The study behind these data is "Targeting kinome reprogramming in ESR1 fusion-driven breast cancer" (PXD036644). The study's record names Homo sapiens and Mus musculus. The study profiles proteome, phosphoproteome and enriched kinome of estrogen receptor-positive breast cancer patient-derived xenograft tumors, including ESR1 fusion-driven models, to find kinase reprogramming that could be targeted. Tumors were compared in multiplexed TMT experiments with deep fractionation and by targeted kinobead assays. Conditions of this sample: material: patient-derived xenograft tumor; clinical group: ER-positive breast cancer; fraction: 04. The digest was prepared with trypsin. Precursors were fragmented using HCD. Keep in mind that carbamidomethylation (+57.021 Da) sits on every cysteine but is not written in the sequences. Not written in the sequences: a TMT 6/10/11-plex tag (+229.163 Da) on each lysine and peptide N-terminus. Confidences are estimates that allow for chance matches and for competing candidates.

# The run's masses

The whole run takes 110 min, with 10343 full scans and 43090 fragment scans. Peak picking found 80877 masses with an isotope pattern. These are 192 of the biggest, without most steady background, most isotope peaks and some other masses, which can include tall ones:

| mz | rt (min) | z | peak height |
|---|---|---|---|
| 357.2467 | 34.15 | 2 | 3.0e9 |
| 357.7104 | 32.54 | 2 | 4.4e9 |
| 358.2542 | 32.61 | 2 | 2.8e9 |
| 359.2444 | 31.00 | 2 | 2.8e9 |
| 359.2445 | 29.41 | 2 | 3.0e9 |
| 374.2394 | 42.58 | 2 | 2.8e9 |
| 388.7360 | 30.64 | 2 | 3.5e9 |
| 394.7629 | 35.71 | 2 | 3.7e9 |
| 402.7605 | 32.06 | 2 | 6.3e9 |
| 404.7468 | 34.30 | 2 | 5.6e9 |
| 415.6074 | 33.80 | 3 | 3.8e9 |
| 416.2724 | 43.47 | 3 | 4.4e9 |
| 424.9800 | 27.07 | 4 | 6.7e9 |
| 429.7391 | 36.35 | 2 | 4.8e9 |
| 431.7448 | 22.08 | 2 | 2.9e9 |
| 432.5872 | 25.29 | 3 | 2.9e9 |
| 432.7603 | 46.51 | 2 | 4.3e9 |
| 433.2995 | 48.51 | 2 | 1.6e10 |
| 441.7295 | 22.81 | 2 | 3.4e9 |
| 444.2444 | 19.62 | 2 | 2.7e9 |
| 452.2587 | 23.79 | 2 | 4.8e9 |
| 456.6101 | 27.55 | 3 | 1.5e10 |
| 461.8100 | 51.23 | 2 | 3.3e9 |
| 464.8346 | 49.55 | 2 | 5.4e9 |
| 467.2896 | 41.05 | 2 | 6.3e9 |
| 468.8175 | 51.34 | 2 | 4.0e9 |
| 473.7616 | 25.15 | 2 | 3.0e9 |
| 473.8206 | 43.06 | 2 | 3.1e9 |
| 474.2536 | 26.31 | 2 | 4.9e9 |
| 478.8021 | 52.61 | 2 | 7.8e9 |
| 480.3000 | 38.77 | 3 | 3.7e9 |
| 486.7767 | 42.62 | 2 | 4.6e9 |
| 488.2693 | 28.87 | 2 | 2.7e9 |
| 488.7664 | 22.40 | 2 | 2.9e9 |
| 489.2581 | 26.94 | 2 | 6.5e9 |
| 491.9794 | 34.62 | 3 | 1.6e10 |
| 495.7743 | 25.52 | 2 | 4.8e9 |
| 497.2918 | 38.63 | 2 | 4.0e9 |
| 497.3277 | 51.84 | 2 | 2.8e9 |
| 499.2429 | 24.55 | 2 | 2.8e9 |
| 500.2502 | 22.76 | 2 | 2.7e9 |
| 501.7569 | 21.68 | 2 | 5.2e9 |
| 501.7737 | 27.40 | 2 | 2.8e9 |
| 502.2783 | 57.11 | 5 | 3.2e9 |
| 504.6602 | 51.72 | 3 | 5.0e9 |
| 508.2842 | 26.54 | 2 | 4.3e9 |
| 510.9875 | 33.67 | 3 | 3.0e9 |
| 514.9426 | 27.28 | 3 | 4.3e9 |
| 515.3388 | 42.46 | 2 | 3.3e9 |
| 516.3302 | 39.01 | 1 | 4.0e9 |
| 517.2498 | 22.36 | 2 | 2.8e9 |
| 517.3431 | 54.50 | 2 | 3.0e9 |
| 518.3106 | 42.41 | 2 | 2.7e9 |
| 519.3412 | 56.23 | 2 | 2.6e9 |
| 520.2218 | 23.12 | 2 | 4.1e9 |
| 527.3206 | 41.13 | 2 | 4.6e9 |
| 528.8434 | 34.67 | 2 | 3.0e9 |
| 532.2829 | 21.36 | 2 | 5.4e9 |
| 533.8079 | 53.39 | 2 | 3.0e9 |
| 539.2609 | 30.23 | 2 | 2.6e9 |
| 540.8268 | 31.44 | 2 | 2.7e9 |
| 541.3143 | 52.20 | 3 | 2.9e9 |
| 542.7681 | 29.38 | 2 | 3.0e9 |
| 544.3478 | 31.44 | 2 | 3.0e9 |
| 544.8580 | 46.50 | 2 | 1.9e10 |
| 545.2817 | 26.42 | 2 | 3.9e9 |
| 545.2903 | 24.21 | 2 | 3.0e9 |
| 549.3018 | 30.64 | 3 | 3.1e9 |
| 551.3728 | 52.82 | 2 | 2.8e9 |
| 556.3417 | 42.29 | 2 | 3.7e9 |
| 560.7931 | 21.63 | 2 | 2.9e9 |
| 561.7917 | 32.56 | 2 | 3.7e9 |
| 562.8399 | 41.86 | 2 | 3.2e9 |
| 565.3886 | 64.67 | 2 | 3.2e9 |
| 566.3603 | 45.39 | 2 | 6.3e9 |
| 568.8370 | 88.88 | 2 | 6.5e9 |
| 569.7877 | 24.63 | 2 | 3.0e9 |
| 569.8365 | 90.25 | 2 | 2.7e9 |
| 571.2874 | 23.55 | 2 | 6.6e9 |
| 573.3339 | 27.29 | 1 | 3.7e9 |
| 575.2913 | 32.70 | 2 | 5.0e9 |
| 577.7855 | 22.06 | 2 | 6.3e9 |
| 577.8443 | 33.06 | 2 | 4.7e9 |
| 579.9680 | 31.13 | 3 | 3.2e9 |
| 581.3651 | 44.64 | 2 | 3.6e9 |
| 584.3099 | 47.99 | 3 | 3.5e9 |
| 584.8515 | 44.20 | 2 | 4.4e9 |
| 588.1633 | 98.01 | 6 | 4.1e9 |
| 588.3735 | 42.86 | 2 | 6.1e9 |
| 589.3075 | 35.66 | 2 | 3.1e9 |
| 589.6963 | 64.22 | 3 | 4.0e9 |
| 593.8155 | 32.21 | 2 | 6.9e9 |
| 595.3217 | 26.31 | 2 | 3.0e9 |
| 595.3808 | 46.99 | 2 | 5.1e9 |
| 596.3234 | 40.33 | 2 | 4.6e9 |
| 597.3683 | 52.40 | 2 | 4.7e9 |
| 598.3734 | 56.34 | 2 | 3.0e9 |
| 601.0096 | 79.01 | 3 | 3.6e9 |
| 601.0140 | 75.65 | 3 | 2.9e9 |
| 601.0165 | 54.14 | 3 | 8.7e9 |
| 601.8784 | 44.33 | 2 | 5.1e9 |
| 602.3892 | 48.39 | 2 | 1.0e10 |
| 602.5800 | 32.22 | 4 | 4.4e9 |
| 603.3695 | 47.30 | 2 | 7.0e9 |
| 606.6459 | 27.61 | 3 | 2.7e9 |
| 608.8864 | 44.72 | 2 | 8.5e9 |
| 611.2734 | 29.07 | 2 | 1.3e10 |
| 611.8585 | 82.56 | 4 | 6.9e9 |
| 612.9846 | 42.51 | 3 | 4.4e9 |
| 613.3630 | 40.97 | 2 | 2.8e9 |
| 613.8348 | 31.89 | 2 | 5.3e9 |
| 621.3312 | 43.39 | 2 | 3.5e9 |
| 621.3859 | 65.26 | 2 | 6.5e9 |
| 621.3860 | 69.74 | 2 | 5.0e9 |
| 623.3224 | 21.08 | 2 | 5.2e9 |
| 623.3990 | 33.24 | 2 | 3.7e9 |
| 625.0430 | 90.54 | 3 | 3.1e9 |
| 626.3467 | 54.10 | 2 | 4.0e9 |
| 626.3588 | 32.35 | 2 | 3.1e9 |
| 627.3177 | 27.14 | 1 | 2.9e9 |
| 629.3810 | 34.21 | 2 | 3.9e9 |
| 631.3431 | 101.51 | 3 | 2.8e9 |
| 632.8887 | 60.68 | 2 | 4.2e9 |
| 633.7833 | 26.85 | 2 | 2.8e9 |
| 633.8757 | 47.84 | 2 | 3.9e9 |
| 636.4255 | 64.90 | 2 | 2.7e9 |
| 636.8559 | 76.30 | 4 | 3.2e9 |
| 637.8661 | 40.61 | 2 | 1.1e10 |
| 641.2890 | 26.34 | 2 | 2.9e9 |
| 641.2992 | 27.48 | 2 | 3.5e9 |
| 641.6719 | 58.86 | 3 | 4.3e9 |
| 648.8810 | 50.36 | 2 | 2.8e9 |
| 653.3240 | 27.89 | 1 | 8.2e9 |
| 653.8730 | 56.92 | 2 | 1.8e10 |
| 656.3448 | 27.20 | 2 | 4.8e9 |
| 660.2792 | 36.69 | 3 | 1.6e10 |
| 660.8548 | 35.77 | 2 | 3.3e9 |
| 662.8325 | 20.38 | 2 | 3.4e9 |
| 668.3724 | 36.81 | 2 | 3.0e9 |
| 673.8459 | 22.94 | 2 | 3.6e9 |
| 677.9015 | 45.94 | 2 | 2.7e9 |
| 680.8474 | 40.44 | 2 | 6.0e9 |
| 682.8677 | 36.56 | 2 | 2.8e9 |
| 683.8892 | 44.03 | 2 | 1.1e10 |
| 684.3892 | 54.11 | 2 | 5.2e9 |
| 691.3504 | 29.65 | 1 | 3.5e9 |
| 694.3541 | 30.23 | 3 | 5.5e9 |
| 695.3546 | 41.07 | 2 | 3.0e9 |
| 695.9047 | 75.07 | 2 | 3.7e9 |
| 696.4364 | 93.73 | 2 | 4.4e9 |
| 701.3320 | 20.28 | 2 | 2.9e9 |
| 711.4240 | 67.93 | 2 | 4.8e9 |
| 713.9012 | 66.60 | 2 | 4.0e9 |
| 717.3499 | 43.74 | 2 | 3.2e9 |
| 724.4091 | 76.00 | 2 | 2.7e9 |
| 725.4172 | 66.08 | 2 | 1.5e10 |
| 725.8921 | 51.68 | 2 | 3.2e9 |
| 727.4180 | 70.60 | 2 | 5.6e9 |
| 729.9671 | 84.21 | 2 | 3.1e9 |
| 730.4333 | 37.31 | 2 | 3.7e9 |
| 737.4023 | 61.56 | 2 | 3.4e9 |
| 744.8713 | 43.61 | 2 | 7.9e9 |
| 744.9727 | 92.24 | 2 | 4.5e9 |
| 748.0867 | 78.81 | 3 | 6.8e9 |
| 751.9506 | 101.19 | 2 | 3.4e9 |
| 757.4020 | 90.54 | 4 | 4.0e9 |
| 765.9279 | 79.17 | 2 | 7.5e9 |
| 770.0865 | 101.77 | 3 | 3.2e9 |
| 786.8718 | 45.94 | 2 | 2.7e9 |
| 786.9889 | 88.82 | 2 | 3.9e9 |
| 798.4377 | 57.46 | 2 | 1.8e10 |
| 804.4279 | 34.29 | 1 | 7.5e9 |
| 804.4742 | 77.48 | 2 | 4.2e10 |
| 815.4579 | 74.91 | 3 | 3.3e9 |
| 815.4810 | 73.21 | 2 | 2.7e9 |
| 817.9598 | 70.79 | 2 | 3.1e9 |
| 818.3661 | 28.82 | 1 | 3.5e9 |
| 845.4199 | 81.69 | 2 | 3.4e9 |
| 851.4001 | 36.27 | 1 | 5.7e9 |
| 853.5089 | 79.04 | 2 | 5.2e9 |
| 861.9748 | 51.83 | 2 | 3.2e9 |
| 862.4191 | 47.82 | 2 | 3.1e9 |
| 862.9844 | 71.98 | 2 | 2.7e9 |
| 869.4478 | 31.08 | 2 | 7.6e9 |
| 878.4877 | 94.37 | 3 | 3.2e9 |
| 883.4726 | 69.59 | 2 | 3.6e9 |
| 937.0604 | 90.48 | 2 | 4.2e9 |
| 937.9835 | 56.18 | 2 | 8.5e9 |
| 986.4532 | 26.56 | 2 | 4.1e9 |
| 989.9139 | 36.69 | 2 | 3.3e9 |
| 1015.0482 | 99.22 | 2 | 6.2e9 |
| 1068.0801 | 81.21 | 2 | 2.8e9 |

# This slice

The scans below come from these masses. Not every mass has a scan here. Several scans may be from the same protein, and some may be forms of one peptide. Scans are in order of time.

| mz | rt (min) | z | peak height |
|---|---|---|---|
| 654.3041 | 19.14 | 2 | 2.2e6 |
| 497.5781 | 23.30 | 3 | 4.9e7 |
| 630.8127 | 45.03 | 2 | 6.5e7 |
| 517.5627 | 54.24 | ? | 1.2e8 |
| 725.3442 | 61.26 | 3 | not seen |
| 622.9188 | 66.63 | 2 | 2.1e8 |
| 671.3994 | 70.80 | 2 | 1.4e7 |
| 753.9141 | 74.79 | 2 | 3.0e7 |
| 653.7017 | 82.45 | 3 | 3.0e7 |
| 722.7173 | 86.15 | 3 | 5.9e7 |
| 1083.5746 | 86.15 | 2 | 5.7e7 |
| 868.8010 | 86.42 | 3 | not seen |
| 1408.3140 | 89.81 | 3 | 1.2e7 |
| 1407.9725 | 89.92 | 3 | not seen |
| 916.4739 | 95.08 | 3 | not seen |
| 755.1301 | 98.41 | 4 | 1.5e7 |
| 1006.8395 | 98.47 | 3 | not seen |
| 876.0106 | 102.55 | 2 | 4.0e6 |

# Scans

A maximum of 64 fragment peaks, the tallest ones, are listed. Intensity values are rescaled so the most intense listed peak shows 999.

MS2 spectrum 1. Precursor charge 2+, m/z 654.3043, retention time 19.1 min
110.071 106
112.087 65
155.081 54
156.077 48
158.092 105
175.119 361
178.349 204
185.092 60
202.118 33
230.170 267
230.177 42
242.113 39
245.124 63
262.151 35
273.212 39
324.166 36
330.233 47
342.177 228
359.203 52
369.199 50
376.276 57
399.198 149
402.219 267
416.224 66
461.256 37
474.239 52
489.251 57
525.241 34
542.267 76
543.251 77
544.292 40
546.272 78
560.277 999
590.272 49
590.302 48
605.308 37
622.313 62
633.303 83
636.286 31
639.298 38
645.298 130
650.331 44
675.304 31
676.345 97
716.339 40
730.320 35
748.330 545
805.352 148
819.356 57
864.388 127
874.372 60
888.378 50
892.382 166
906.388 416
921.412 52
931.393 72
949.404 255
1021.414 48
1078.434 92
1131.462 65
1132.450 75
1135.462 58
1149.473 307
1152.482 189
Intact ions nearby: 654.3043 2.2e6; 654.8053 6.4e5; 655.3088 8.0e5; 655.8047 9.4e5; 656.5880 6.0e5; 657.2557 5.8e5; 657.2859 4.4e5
Match: GDSGSDGSGPSR
Certainty: firm
Identified fragments:
* 560.277 = y6
* 748.330 = b6
* 906.388 = y10
* 175.119 = y1
* 402.219 = b2
* 230.170 = whole tag
* 949.404 = b9
* 342.177 = y3-NH3
* 892.382 = b8
* 399.198 = y4-NH3
* 805.352 = b7
* 645.298 = parent-H2O(2+)
* 864.388 = a8
* 158.092 = y1-NH3
* 633.303 = b5
* 546.272 = b4
* 543.251 = y6-NH3
* 542.267 = y6-H2O
* 931.393 = b9-H2O
* 416.224 = y4
* 112.087 = R-NH3 immonium
* 245.124 = y2-NH3
* 185.092 = int PS
* 874.372 = b8-H2O
* 819.356 = y9
* 489.251 = b3
* 155.081 = int GP
* 359.203 = y3
* 921.412 = a9
* 888.378 = y10-H2O
* 1021.414 = y11
* 242.113 = int SGP
* 605.308 = a5
* 461.256 = a3
* 262.151 = y2
* 730.320 = b6-H2O
* 675.304 = y7

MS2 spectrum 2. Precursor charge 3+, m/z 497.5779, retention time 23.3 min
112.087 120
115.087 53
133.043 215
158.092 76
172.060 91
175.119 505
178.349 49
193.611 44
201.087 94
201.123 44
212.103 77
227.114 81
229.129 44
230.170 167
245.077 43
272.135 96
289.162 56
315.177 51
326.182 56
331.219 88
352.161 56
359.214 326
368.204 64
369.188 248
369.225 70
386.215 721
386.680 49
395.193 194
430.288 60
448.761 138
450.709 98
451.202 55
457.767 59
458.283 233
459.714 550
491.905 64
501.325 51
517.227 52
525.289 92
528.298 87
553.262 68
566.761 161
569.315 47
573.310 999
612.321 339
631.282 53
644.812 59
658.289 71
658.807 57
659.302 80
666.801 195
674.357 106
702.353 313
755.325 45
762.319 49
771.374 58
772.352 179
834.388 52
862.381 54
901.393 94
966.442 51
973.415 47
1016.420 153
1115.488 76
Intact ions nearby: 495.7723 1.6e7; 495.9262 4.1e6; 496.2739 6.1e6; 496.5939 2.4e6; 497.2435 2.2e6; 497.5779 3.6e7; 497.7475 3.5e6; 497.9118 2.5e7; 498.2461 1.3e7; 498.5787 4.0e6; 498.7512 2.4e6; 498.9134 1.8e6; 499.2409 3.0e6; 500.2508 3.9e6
Match: EVDECSRPNR
Certainty: firm
Identified fragments:
* 573.310 = b3
* 386.215 = y3
* 459.714 = y7(2+)
* 175.119 = y1
* 612.321 = y5-NH3
* 359.214 = b1
* 702.353 = b4
* 369.188 = y3-NH3
* 458.283 = b2
* 133.043 = C(cam) immonium
* 395.193 = y6(2+)
* 772.352 = y6-NH3
* 230.170 = whole tag
* 566.761 = y9(2+)
* 1016.420 = y8-NH3
* 112.087 = R-NH3 immonium
* 674.357 = a4
* 450.709 = y7-H2O(2+)
* 272.135 = y2-NH3
* 901.393 = y7-NH3
* 525.289 = y4-NH3
* 331.219 = a1
* 212.103 = int PN
* 158.092 = y1-NH3
* 1115.488 = y9-NH3
* 553.262 = b7(2+)
* 491.905 = parent-NH3(3+)
* 368.204 = y3-H2O
* 430.288 = a2
* 771.374 = y6-H2O
* 658.807 = b9(2+)
* 289.162 = y2
* 451.202 = y7-NH3(2+)
* 862.381 = b5
* 517.227 = y8(2+)
* 834.388 = a5
* 315.177 = y5(2+)
* 386.680 = y6-NH3(2+)
* 193.611 = y3(2+)
* 245.077 = int DE

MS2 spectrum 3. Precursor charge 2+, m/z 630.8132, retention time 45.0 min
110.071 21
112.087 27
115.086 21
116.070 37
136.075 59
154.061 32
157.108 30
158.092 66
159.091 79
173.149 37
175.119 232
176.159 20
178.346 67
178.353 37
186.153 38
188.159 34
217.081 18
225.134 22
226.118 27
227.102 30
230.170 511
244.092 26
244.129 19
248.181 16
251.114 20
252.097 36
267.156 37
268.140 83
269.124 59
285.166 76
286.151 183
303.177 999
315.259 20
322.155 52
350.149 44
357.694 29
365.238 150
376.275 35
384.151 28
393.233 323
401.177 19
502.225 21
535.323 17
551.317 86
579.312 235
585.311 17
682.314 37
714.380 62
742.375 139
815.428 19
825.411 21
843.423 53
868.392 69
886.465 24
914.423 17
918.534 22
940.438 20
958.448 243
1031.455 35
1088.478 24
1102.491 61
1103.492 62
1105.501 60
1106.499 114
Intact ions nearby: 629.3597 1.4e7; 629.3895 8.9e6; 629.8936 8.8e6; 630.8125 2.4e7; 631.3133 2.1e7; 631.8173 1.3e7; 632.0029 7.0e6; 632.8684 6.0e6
Match: YWYTDQR
Certainty: firm
Identified fragments:
* 303.177 = y2
* 230.170 = whole tag
* 393.233 = b1
* 958.448 = b5
* 579.312 = b2
* 175.119 = y1
* 286.151 = y2-NH3
* 365.238 = a1
* 742.375 = b3
* 551.317 = a2
* 159.091 = W immonium
* 285.166 = y2-H2O
* 868.392 = y6
* 158.092 = y1-NH3
* 714.380 = a3
* 136.075 = Y immonium
* 843.423 = b4
* 322.155 = int WY-CO
* 350.149 = int WY
* 682.314 = y5
* 157.108 = y1-H2O
* 112.087 = R-NH3 immonium
* 244.092 = int DQ
* 502.225 = y4-NH3
* 825.411 = b4-H2O
* 940.438 = b5-H2O
* 401.177 = y3-NH3
* 815.428 = a4
* 217.081 = int TD

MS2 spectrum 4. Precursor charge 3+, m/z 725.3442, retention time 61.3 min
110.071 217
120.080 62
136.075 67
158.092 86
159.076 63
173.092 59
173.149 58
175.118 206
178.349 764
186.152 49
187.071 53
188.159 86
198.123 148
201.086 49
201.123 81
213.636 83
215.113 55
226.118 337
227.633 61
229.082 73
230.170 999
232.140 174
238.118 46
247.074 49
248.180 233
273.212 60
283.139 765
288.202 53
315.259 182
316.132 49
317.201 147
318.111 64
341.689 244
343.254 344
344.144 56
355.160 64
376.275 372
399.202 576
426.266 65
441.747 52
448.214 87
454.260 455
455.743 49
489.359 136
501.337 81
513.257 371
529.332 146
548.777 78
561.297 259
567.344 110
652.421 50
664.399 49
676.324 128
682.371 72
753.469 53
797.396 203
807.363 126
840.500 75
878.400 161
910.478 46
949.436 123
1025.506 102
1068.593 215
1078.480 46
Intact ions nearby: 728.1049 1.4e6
Match: SHIDDLDAEAAMDISEGR
Certainty: firm
Identified fragments:
* 230.170 = whole tag
* 399.202 = b5(2+)
* 454.260 = b2
* 513.257 = b7(2+)
* 561.297 = y5
* 341.689 = b4(2+)
* 110.071 = H immonium
* 175.118 = y1
* 797.396 = b5
* 232.140 = y2
* 878.400 = y8
* 317.201 = b1
* 676.324 = y6
* 807.363 = y7
* 949.436 = y9
* 567.344 = b3
* 1025.506 = b7
* 448.214 = y4
* 158.092 = y1-NH3
* 201.123 = int IS
* 548.777 = b8(2+)
* 682.371 = b4
* 426.266 = a2
* 318.111 = int AMD
* 159.076 = int DA-CO
* 227.633 = b2(2+)
* 173.092 = int AE-CO
* 344.144 = int IDD
* 215.113 = y2-NH3
* 187.071 = int DA
* 455.743 = b6(2+)
* 201.086 = int AE
* 247.074 = int MD
* 910.478 = b6
* 1078.480 = y10

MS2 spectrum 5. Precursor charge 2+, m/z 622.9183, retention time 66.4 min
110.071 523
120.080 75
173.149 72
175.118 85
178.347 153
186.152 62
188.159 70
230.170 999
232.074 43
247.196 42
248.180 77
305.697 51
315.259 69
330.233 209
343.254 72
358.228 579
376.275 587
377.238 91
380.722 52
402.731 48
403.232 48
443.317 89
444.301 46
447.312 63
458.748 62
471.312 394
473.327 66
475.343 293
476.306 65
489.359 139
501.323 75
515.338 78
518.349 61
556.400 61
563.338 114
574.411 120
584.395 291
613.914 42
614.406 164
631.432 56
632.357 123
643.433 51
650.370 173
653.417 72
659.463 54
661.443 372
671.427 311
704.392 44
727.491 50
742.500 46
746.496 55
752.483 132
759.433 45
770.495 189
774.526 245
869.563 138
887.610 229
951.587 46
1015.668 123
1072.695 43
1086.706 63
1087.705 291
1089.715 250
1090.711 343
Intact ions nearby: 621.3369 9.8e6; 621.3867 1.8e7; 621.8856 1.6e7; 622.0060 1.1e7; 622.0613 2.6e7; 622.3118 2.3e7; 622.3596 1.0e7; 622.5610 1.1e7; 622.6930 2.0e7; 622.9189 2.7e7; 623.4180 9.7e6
Match: QLLSVVK
Certainty: firm
Identified fragments:
* 230.170 = whole tag
* 376.275 = y1
* 358.228 = b1
* 471.312 = b2
* 661.443 = y4
* 671.427 = b4
* 475.343 = y2
* 584.395 = b3
* 774.526 = y5
* 887.610 = y6
* 330.233 = a1
* 770.495 = b5
* 614.406 = parent-NH3(2+)
* 869.563 = b6
* 752.483 = b5-H2O
* 574.411 = y3
* 443.317 = a2
* 653.417 = b4-H2O
* 556.400 = a3
* 643.433 = y4-H2O
* 742.500 = a5
* 613.914 = parent-H2O(2+)

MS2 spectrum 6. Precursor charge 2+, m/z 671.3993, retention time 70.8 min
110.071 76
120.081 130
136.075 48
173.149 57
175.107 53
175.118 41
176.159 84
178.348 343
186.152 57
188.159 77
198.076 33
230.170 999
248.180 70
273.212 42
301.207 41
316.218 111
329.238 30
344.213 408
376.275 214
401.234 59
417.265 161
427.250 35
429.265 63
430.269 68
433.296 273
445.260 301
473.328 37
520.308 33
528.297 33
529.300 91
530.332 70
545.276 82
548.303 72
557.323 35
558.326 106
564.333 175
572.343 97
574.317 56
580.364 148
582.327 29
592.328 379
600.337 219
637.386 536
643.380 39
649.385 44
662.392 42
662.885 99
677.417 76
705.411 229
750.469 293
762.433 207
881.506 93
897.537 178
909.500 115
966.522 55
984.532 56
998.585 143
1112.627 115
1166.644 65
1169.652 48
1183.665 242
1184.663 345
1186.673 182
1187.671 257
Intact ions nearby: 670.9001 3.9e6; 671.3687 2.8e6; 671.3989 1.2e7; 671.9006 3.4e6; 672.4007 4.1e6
Match: NTFLGFGK
Certainty: firm
Identified fragments:
* 230.170 = whole tag
* 637.386 = y4
* 344.213 = b1
* 592.328 = b3
* 445.260 = b2
* 750.469 = y5
* 433.296 = y2
* 705.411 = b4
* 376.275 = y1
* 762.433 = b5
* 897.537 = y6
* 564.333 = a3
* 417.265 = a2
* 580.364 = y3
* 998.585 = y7
* 120.081 = F immonium
* 909.500 = b6
* 316.218 = a1
* 662.885 = parent-NH3(2+)
* 881.506 = a6
* 677.417 = a4
* 574.317 = b3-H2O
* 966.522 = b7
* 662.392 = parent-H2O(2+)
* 427.250 = b2-H2O

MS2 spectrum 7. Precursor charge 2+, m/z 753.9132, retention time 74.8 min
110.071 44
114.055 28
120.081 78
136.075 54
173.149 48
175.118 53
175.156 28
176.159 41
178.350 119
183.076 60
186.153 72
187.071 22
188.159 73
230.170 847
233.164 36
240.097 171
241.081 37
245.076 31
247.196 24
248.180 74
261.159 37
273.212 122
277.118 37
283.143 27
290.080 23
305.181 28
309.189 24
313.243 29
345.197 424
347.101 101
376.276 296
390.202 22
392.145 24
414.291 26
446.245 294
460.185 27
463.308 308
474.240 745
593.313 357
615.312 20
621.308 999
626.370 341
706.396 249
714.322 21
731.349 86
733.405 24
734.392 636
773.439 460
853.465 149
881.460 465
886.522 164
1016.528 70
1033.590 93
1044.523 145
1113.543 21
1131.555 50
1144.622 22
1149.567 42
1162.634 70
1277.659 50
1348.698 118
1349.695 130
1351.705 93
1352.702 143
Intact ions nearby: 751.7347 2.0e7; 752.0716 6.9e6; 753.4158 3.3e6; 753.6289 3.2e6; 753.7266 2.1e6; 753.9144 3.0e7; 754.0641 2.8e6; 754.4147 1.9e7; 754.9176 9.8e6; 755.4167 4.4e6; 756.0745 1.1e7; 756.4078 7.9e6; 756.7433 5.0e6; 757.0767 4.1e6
Match: DEFIFYSK
Certainty: firm
Identified fragments:
* 621.308 = b3
* 230.170 = whole tag
* 474.240 = b2
* 734.392 = b4
* 881.460 = b5
* 773.439 = y4
* 345.197 = b1
* 593.313 = a3
* 626.370 = y3
* 463.308 = y2
* 376.276 = y1
* 446.245 = a2
* 706.396 = a4
* 886.522 = y5
* 853.465 = a5
* 1044.523 = b6
* 1033.590 = y6
* 120.081 = F immonium
* 1162.634 = y7
* 1016.528 = a6
* 136.075 = Y immonium
* 1131.555 = b7
* 277.118 = int EF
* 261.159 = int FI
* 233.164 = int FI-CO
* 390.202 = int EFI
* 1144.622 = y7-H2O
* 1113.543 = b7-H2O

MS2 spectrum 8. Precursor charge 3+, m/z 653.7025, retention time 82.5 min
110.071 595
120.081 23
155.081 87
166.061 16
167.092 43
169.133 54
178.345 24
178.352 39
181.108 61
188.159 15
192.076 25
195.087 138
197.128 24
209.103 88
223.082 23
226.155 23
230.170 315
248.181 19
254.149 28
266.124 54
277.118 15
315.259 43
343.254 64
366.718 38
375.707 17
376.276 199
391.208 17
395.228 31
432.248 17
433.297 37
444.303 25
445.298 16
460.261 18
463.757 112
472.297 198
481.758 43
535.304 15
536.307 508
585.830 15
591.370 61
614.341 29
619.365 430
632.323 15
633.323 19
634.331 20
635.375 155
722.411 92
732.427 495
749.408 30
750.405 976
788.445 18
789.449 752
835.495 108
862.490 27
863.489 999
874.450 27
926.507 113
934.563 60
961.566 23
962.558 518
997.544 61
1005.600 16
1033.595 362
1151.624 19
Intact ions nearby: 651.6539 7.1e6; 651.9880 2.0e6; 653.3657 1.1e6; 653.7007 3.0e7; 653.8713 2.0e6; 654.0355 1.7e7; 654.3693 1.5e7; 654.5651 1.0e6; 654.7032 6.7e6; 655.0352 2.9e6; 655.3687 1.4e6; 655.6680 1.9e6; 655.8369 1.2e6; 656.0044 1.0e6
Match: LEFMLVAHGPVCK
Certainty: firm
Identified fragments:
* 863.489 = b5
* 750.405 = b4
* 789.449 = y5
* 110.071 = H immonium
* 962.558 = b6
* 536.307 = y2
* 732.427 = y4
* 619.365 = b3
* 1033.595 = b7
* 230.170 = whole tag
* 376.276 = y1
* 472.297 = b2
* 635.375 = y3
* 195.087 = int HG
* 926.507 = y6
* 463.757 = y6(2+)
* 835.495 = a5
* 722.411 = a4
* 209.103 = int AH
* 155.081 = int GP
* 343.254 = b1
* 997.544 = y7
* 181.108 = int AH-CO
* 591.370 = a3
* 934.563 = a6
* 169.133 = int PV-CO
* 266.124 = int AHG
* 315.259 = a1
* 167.092 = int HG-CO
* 366.718 = y4(2+)
* 395.228 = y5(2+)
* 614.341 = b9(2+)
* 254.149 = int GPV
* 444.303 = a2
* 197.128 = int PV
* 120.081 = F immonium
* 391.208 = int HGPV
* 1005.600 = a7
* 277.118 = int EF
* 585.830 = b8(2+)

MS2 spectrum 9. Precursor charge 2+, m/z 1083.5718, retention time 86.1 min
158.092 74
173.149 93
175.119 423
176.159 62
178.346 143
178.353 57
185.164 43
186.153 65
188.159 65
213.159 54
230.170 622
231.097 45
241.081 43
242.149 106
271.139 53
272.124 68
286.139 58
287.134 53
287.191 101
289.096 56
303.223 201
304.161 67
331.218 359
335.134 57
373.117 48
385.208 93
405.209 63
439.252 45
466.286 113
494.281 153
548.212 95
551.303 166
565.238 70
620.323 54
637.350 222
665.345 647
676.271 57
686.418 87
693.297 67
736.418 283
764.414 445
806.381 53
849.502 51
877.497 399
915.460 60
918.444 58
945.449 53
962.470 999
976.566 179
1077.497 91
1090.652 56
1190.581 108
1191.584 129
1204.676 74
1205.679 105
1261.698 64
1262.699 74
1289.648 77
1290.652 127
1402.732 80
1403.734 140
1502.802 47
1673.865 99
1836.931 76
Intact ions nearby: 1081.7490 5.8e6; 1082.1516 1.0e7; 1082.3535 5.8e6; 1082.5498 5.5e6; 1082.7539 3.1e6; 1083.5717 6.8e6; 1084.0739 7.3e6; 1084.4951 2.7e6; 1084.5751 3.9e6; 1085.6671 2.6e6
Match: TYGNVLVLDGVIQCTER
Certainty: firm
Identified fragments:
* 962.470 = y8
* 665.345 = b4
* 230.170 = whole tag
* 764.414 = b5
* 175.119 = y1
* 877.497 = b6
* 331.218 = b1
* 736.418 = a5
* 637.350 = a4
* 303.223 = a1
* 976.566 = b7
* 551.303 = b3
* 494.281 = b2
* 1191.584 = y10 iso1
* 466.286 = a2
* 1190.581 = y10
* 242.149 = int IQ
* 1205.679 = b9 iso1
* 548.212 = y4-NH3
* 385.208 = int VLDG
* 1077.497 = y9
* 1402.732 = y12
* 1289.648 = y11
* 158.092 = y1-NH3
* 1204.676 = b9
* 1262.699 = b10 iso1
* 565.238 = y4
* 272.124 = int DGV
* 304.161 = y2
* 693.297 = y5
* 1261.698 = b10
* 405.209 = y3
* 286.139 = int LDG
* 676.271 = y5-NH3
* 335.134 = int YGN
* 289.096 = int QC
* 213.159 = int VL
* 806.381 = y6
* 271.139 = int GNV
* 945.449 = y8-NH3
* 287.134 = y2-NH3
* 849.502 = a6
* 231.097 = int TE
* 185.164 = int VL-CO

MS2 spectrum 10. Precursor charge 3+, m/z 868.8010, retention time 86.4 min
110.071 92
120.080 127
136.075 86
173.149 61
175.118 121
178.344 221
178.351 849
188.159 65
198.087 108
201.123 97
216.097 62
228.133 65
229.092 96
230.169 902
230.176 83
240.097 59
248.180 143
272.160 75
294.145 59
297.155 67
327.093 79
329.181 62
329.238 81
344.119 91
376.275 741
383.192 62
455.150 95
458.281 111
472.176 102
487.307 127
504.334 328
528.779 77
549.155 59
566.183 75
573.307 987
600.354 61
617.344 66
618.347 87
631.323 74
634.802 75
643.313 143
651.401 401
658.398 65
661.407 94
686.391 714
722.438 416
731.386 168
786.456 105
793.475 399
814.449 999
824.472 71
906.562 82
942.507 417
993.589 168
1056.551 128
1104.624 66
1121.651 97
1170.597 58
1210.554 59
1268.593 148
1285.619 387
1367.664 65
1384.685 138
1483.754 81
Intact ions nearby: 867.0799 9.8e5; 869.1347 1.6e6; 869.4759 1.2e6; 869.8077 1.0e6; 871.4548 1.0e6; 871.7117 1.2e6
Match: VEDIQQNNDVVQSLAAFQK
Certainty: firm
Identified fragments:
* 814.449 = b5
* 573.307 = b3
* 230.169 = whole tag
* 376.275 = y1
* 686.391 = b4
* 942.507 = b6
* 722.438 = y4
* 651.401 = y3
* 793.475 = y5
* 1285.619 = b9
* 504.334 = y2
* 993.589 = y7
* 1268.593 = b9-NH3
* 1384.685 = b10
* 1056.551 = b7
* 120.080 = F immonium
* 487.307 = y2-NH3
* 458.281 = b2
* 198.087 = int QS-H2O
* 786.456 = a5
* 472.176 = int QNND
* 201.123 = int SL
* 1121.651 = y8
* 229.092 = int NN
* 344.119 = int NND
* 906.562 = y6
* 329.238 = b1
* 1483.754 = b11
* 272.160 = int SLA
* 1104.624 = y8-NH3
* 1367.664 = b10-NH3
* 658.398 = a4
* 228.133 = int VQ
* 216.097 = int QS
* 329.181 = int QSL
* 1170.597 = b8

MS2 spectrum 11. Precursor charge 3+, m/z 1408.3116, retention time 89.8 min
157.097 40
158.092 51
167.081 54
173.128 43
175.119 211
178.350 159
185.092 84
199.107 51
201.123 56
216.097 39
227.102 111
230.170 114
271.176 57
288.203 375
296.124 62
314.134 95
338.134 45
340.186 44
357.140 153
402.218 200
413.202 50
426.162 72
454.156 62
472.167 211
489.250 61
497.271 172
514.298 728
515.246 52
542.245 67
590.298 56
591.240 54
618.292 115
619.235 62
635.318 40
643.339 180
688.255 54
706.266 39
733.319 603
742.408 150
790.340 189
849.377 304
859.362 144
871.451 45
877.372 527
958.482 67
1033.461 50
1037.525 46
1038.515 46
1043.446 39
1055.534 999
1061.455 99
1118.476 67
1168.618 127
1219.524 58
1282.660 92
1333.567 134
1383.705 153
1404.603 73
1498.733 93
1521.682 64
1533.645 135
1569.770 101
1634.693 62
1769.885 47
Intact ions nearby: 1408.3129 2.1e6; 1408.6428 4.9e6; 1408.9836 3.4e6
Match: GDSEDGSPSGTNAETPSGDDFSLSLADTNLPSEVEPELR via the M+1 peak
Certainty: firm
Identified fragments:
* 1055.534 = y9
* 514.298 = y4
* 733.319 = b5
* 877.372 = b7
* 288.203 = y2
* 849.377 = a7
* 472.167 = int PSGDD
* 175.119 = y1
* 402.218 = b2
* 790.340 = b6
* 643.339 = y5
* 497.271 = y4-NH3
* 357.140 = int DGSP
* 1383.705 = y12
* 742.408 = y6
* 859.362 = b7-H2O
* 1533.645 = b14
* 1333.567 = b12
* 1168.618 = y10
* 618.292 = b4
* 230.170 = whole tag
* 227.102 = int EP
* 1569.770 = y14
* 1061.455 = b9
* 314.134 = int PSE
* 1498.733 = y13
* 1282.660 = y11
* 185.092 = int SP
* 1404.603 = b13
* 958.482 = y8
* 1118.476 = b10
* 542.245 = int PSEVE
* 296.124 = int PSE-H2O
* 619.235 = int PSGDDF
* 1634.693 = b15
* 489.250 = b3
* 1219.524 = b11
* 271.176 = y2-NH3
* 201.123 = int SL
* 590.298 = a4
* 167.081 = int SP-H2O
* 158.092 = y1-NH3
* 199.107 = int TP
* 413.202 = int PSEV
* 1033.461 = a9
* 1769.885 = y16
* 1037.525 = y9-H2O
* 1038.515 = y9-NH3
* 871.451 = y7
* 340.186 = int PEL
* 173.128 = int SL-CO
* 157.097 = int SP-CO
* 216.097 = int TN
* 1043.446 = b9-H2O

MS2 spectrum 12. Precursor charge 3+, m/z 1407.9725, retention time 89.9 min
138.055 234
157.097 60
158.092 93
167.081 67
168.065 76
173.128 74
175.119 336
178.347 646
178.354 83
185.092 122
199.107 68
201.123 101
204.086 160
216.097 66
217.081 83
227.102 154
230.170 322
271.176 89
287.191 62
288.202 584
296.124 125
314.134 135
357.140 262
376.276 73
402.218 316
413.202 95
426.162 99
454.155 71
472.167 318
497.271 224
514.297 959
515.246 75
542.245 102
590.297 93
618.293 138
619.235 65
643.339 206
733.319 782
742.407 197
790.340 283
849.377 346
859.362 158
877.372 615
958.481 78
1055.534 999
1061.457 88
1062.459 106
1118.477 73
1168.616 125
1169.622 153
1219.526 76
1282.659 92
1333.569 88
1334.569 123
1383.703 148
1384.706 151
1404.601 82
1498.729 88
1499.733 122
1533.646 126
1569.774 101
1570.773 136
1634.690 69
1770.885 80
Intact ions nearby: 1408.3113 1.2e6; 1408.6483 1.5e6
Match: GDSEDGSPSGTNAETPSGDDFSLSLADTNLPSEVEPELR
Certainty: firm
Identified fragments:
* 1055.534 = y9
* 514.297 = y4
* 733.319 = b5
* 877.372 = b7
* 288.202 = y2
* 849.377 = a7
* 175.119 = y1
* 230.170 = whole tag
* 472.167 = int PSGDD
* 402.218 = b2
* 790.340 = b6
* 357.140 = int DGSP
* 497.271 = y4-NH3
* 643.339 = y5
* 742.407 = y6
* 859.362 = b7-H2O
* 227.102 = int EP
* 1169.622 = y10 iso1
* 1384.706 = y12 iso1
* 1383.703 = y12
* 618.293 = b4
* 1570.773 = y14 iso1
* 314.134 = int PSE
* 1533.646 = b14
* 1168.616 = y10
* 296.124 = int PSE-H2O
* 1334.569 = b12 iso1
* 1499.733 = y13 iso1
* 185.092 = int SP
* 1062.459 = b9 iso1
* 542.245 = int PSEVE
* 201.123 = int SL
* 1569.774 = y14
* 413.202 = int PSEV
* 590.297 = a4
* 158.092 = y1-NH3
* 1282.659 = y11
* 271.176 = y2-NH3
* 1498.729 = y13
* 1061.457 = b9
* 1333.569 = b12
* 217.081 = int SE
* 1404.601 = b13
* 958.481 = y8
* 1219.526 = b11
* 173.128 = int SL-CO
* 1118.477 = b10
* 1634.690 = b15
* 199.107 = int TP
* 167.081 = int SP-H2O
* 216.097 = int TN
* 619.235 = int PSGDDF
* 287.191 = b1
* 157.097 = int SP-CO

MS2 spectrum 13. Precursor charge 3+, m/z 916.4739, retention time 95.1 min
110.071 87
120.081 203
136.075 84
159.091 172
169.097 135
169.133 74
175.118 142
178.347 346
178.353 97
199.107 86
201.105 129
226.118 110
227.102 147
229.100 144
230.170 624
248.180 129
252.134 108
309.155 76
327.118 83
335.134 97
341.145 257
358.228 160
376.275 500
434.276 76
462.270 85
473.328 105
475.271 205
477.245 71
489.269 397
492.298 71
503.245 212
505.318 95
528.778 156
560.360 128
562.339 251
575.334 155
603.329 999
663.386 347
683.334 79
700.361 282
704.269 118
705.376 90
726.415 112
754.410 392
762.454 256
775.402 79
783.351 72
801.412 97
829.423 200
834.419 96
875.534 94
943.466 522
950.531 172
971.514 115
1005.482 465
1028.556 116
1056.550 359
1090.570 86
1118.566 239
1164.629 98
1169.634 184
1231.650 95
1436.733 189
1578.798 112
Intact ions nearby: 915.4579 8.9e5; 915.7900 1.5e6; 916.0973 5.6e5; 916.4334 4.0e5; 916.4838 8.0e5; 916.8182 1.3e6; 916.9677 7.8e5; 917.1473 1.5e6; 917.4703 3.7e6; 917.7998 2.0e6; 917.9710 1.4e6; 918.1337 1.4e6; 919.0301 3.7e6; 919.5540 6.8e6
Match: SSAQPENLIPMWSSDIVTGEK
Certainty: good
Identified fragments:
* 603.329 = b4
* 230.170 = whole tag
* 943.466 = b7
* 376.275 = y1
* 1056.550 = b8
* 663.386 = y4
* 341.145 = int PEN
* 762.454 = y5
* 562.339 = y3
* 475.271 = b3
* 829.423 = b6
* 1169.634 = b9
* 159.091 = W immonium
* 575.334 = a4
* 704.269 = int PMWSSD
* 1028.556 = a8
* 1578.798 = y12
* 1164.629 = y9
* 505.318 = y2
* 875.534 = y6

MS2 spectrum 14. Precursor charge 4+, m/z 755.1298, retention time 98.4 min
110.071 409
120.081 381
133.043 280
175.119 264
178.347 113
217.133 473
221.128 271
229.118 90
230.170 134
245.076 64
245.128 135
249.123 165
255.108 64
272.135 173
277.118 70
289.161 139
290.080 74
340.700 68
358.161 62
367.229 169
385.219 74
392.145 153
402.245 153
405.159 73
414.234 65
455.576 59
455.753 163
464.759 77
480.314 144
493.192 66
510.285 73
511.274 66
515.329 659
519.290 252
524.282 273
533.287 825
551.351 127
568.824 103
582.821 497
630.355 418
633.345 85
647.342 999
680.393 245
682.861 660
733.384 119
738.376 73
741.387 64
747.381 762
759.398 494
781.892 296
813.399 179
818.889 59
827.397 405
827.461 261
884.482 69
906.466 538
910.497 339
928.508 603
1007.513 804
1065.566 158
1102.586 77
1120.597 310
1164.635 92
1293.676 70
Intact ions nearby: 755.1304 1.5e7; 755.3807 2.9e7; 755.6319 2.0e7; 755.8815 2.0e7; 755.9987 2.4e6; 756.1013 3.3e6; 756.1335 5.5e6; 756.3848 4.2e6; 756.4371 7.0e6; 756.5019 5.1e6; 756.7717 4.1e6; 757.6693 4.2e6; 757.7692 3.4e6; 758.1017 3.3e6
Match: HLAEFTHVEAECPFLTFEDLLNR
Certainty: firm
Identified fragments:
* 647.342 = b9(2+)
* 533.287 = b7(2+)
* 1007.513 = y8
* 747.381 = b11(2+)
* 682.861 = b10(2+)
* 515.329 = y4
* 928.508 = b6
* 906.466 = y7
* 582.821 = b8(2+)
* 759.398 = y6
* 217.133 = int PF-CO
* 630.355 = y5
* 110.071 = H immonium
* 827.397 = b12(2+)
* 120.081 = F immonium
* 910.497 = b6-H2O
* 1120.597 = y9
* 133.043 = C(cam) immonium
* 524.282 = b7-H2O(2+)
* 221.128 = int FT-CO
* 175.119 = y1
* 827.461 = b5
* 680.393 = b4
* 272.135 = y2-NH3
* 367.229 = b1
* 249.123 = int FT
* 455.753 = b6-H2O(2+)
* 1065.566 = b7
* 392.145 = int FED
* 402.245 = y3
* 480.314 = b2
* 289.161 = y2
* 245.128 = int PF
* 230.170 = whole tag
* 551.351 = b3
* 1164.635 = b8
* 229.118 = int VE
* 1102.586 = y9-H2O
* 464.759 = b6(2+)
* 385.219 = y3-NH3
* 290.080 = int EC
* 405.159 = int CPF
* 738.376 = b11-H2O(2+)
* 1293.676 = b9
* 277.118 = int EF
* 340.700 = b4(2+)
* 493.192 = int TFED
* 414.234 = b5(2+)
* 245.076 = int ED
* 741.387 = y6-H2O
* 358.161 = int EDL
* 818.889 = y13-NH3(2+)
* 455.576 = b10(3+)

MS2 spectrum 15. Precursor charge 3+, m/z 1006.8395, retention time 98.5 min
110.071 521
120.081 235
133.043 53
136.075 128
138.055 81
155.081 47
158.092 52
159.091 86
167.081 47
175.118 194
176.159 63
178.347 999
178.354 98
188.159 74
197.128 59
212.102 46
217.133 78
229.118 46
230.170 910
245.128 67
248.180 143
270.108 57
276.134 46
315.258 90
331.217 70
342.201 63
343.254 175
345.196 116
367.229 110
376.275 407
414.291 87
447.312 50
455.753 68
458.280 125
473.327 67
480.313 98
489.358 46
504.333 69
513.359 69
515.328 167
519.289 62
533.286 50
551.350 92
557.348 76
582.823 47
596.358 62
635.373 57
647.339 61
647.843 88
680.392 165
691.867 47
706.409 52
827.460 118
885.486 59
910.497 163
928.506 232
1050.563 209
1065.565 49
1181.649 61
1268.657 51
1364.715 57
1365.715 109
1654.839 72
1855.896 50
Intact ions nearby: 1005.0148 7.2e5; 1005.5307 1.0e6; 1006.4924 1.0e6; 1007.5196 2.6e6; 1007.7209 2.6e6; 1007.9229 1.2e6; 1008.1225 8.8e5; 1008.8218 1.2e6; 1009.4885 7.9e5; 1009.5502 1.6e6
Match: HLAEFTHVEAECPFLTFEDLLNR via the M+1 peak
Certainty: firm
Identified fragments:
* 230.170 = whole tag
* 110.071 = H immonium
* 120.081 = F immonium
* 928.506 = b6
* 175.118 = y1
* 515.328 = y4
* 680.392 = b4
* 910.497 = b6-H2O
* 827.460 = b5
* 367.229 = b1
* 1365.715 = b10 iso1
* 480.313 = b2
* 551.350 = b3
* 647.843 = b9(2+) iso1
* 455.753 = b6-H2O(2+)
* 342.201 = int DLL
* 647.339 = b9(2+)
* 1364.715 = b10
* 133.043 = C(cam) immonium
* 158.092 = y1-NH3
* 533.286 = b7(2+)
* 1065.565 = b7
* 582.823 = b8(2+)

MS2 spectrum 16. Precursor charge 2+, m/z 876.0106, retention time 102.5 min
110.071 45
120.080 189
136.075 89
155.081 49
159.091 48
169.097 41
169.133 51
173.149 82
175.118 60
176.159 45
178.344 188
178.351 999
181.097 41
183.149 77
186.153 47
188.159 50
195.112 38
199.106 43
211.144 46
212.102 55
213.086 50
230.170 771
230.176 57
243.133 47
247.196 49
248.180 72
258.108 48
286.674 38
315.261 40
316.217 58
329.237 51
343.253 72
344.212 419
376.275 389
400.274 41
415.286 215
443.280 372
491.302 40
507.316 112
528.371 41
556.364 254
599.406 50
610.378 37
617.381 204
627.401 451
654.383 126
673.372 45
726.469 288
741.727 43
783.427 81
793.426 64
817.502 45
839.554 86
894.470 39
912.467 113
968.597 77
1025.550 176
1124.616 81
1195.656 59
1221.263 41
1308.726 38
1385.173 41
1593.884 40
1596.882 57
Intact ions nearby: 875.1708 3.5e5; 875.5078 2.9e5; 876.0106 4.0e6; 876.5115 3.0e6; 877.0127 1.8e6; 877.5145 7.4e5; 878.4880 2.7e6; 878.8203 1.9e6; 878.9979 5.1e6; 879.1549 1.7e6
Match: NVIAVLEEFMK
Certainty: firm
Identified fragments:
* 230.170 = whole tag
* 627.401 = b4
* 344.212 = b1
* 376.275 = y1
* 443.280 = b2
* 726.469 = b5
* 556.364 = b3
* 415.286 = a2
* 120.080 = F immonium
* 1025.550 = y6
* 654.383 = y3
* 912.467 = y5
* 507.316 = y2
* 839.554 = b6
* 1124.616 = y7
* 783.427 = y4
* 968.597 = b7
* 1195.656 = y8
* 316.217 = a1
* 599.406 = a4
* 243.133 = int LE
* 528.371 = a3
* 610.378 = b4-NH3

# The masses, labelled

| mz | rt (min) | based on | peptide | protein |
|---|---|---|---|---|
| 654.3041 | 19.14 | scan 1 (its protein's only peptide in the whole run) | GDSGSDGSGPSR | Usp24 (rests on one peptide) |
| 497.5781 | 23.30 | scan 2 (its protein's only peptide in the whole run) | EVDECSRPNR | BMP1 (rests on one peptide) |
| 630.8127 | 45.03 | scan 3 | YWYTDQR | Nars1 |
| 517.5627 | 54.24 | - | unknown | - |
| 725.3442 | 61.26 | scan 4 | SHIDDLDAEAAMDISEGR | USP5 |
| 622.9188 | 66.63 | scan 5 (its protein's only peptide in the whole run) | QLLSVVK | PGR (rests on one peptide) |
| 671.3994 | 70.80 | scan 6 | NTFLGFGK | USP5 |
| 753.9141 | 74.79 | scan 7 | DEFIFYSK | UCKL1 |
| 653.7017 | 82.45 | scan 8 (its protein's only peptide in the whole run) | LEFMLVAHGPVCK | FOSL2 (rests on one peptide) |
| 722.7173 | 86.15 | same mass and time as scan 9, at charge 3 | TYGNVLVLDGVIQCTER | SRM |
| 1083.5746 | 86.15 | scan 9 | TYGNVLVLDGVIQCTER | SRM |
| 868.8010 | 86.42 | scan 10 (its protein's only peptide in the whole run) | VEDIQQNNDVVQSLAAFQK | Bfar (rests on one peptide) |
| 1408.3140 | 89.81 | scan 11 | GDSEDGSPSGTNAETPSGDDFSLSLADTNLPSEVEPELR via the M+1 peak | C17orf75 |
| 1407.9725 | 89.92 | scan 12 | GDSEDGSPSGTNAETPSGDDFSLSLADTNLPSEVEPELR | C17orf75 |
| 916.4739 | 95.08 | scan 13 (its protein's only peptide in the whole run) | SSAQPENLIPMWSSDIVTGEK | NEK4 (rests on one peptide) |
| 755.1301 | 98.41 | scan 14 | HLAEFTHVEAECPFLTFEDLLNR | Nars1 |
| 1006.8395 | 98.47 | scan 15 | HLAEFTHVEAECPFLTFEDLLNR via the M+1 peak | Nars1 |
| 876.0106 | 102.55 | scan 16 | NVIAVLEEFMK | C17orf75 |

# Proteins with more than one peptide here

- Scans 3, 14 and 15: 2 peptides of Asparagine--tRNA ligase, cytoplasmic (Nars1, Q8BP47, Mus musculus). These scans cover residues 342-364 and 511-517 of its 559 residues.
- Scans 4 and 6: 2 peptides of Ubiquitin carboxyl-terminal hydrolase 5 (USP5, P45974, Homo sapiens). These scans cover residues 48-55 and 761-778 of its 858 residues.
- Scans 11, 12 and 16: 2 peptides of Protein Njmu-R1 (C17orf75, Q9HAS0, Homo sapiens). These scans cover residues 53-91 and 379-389 of its 396 residues.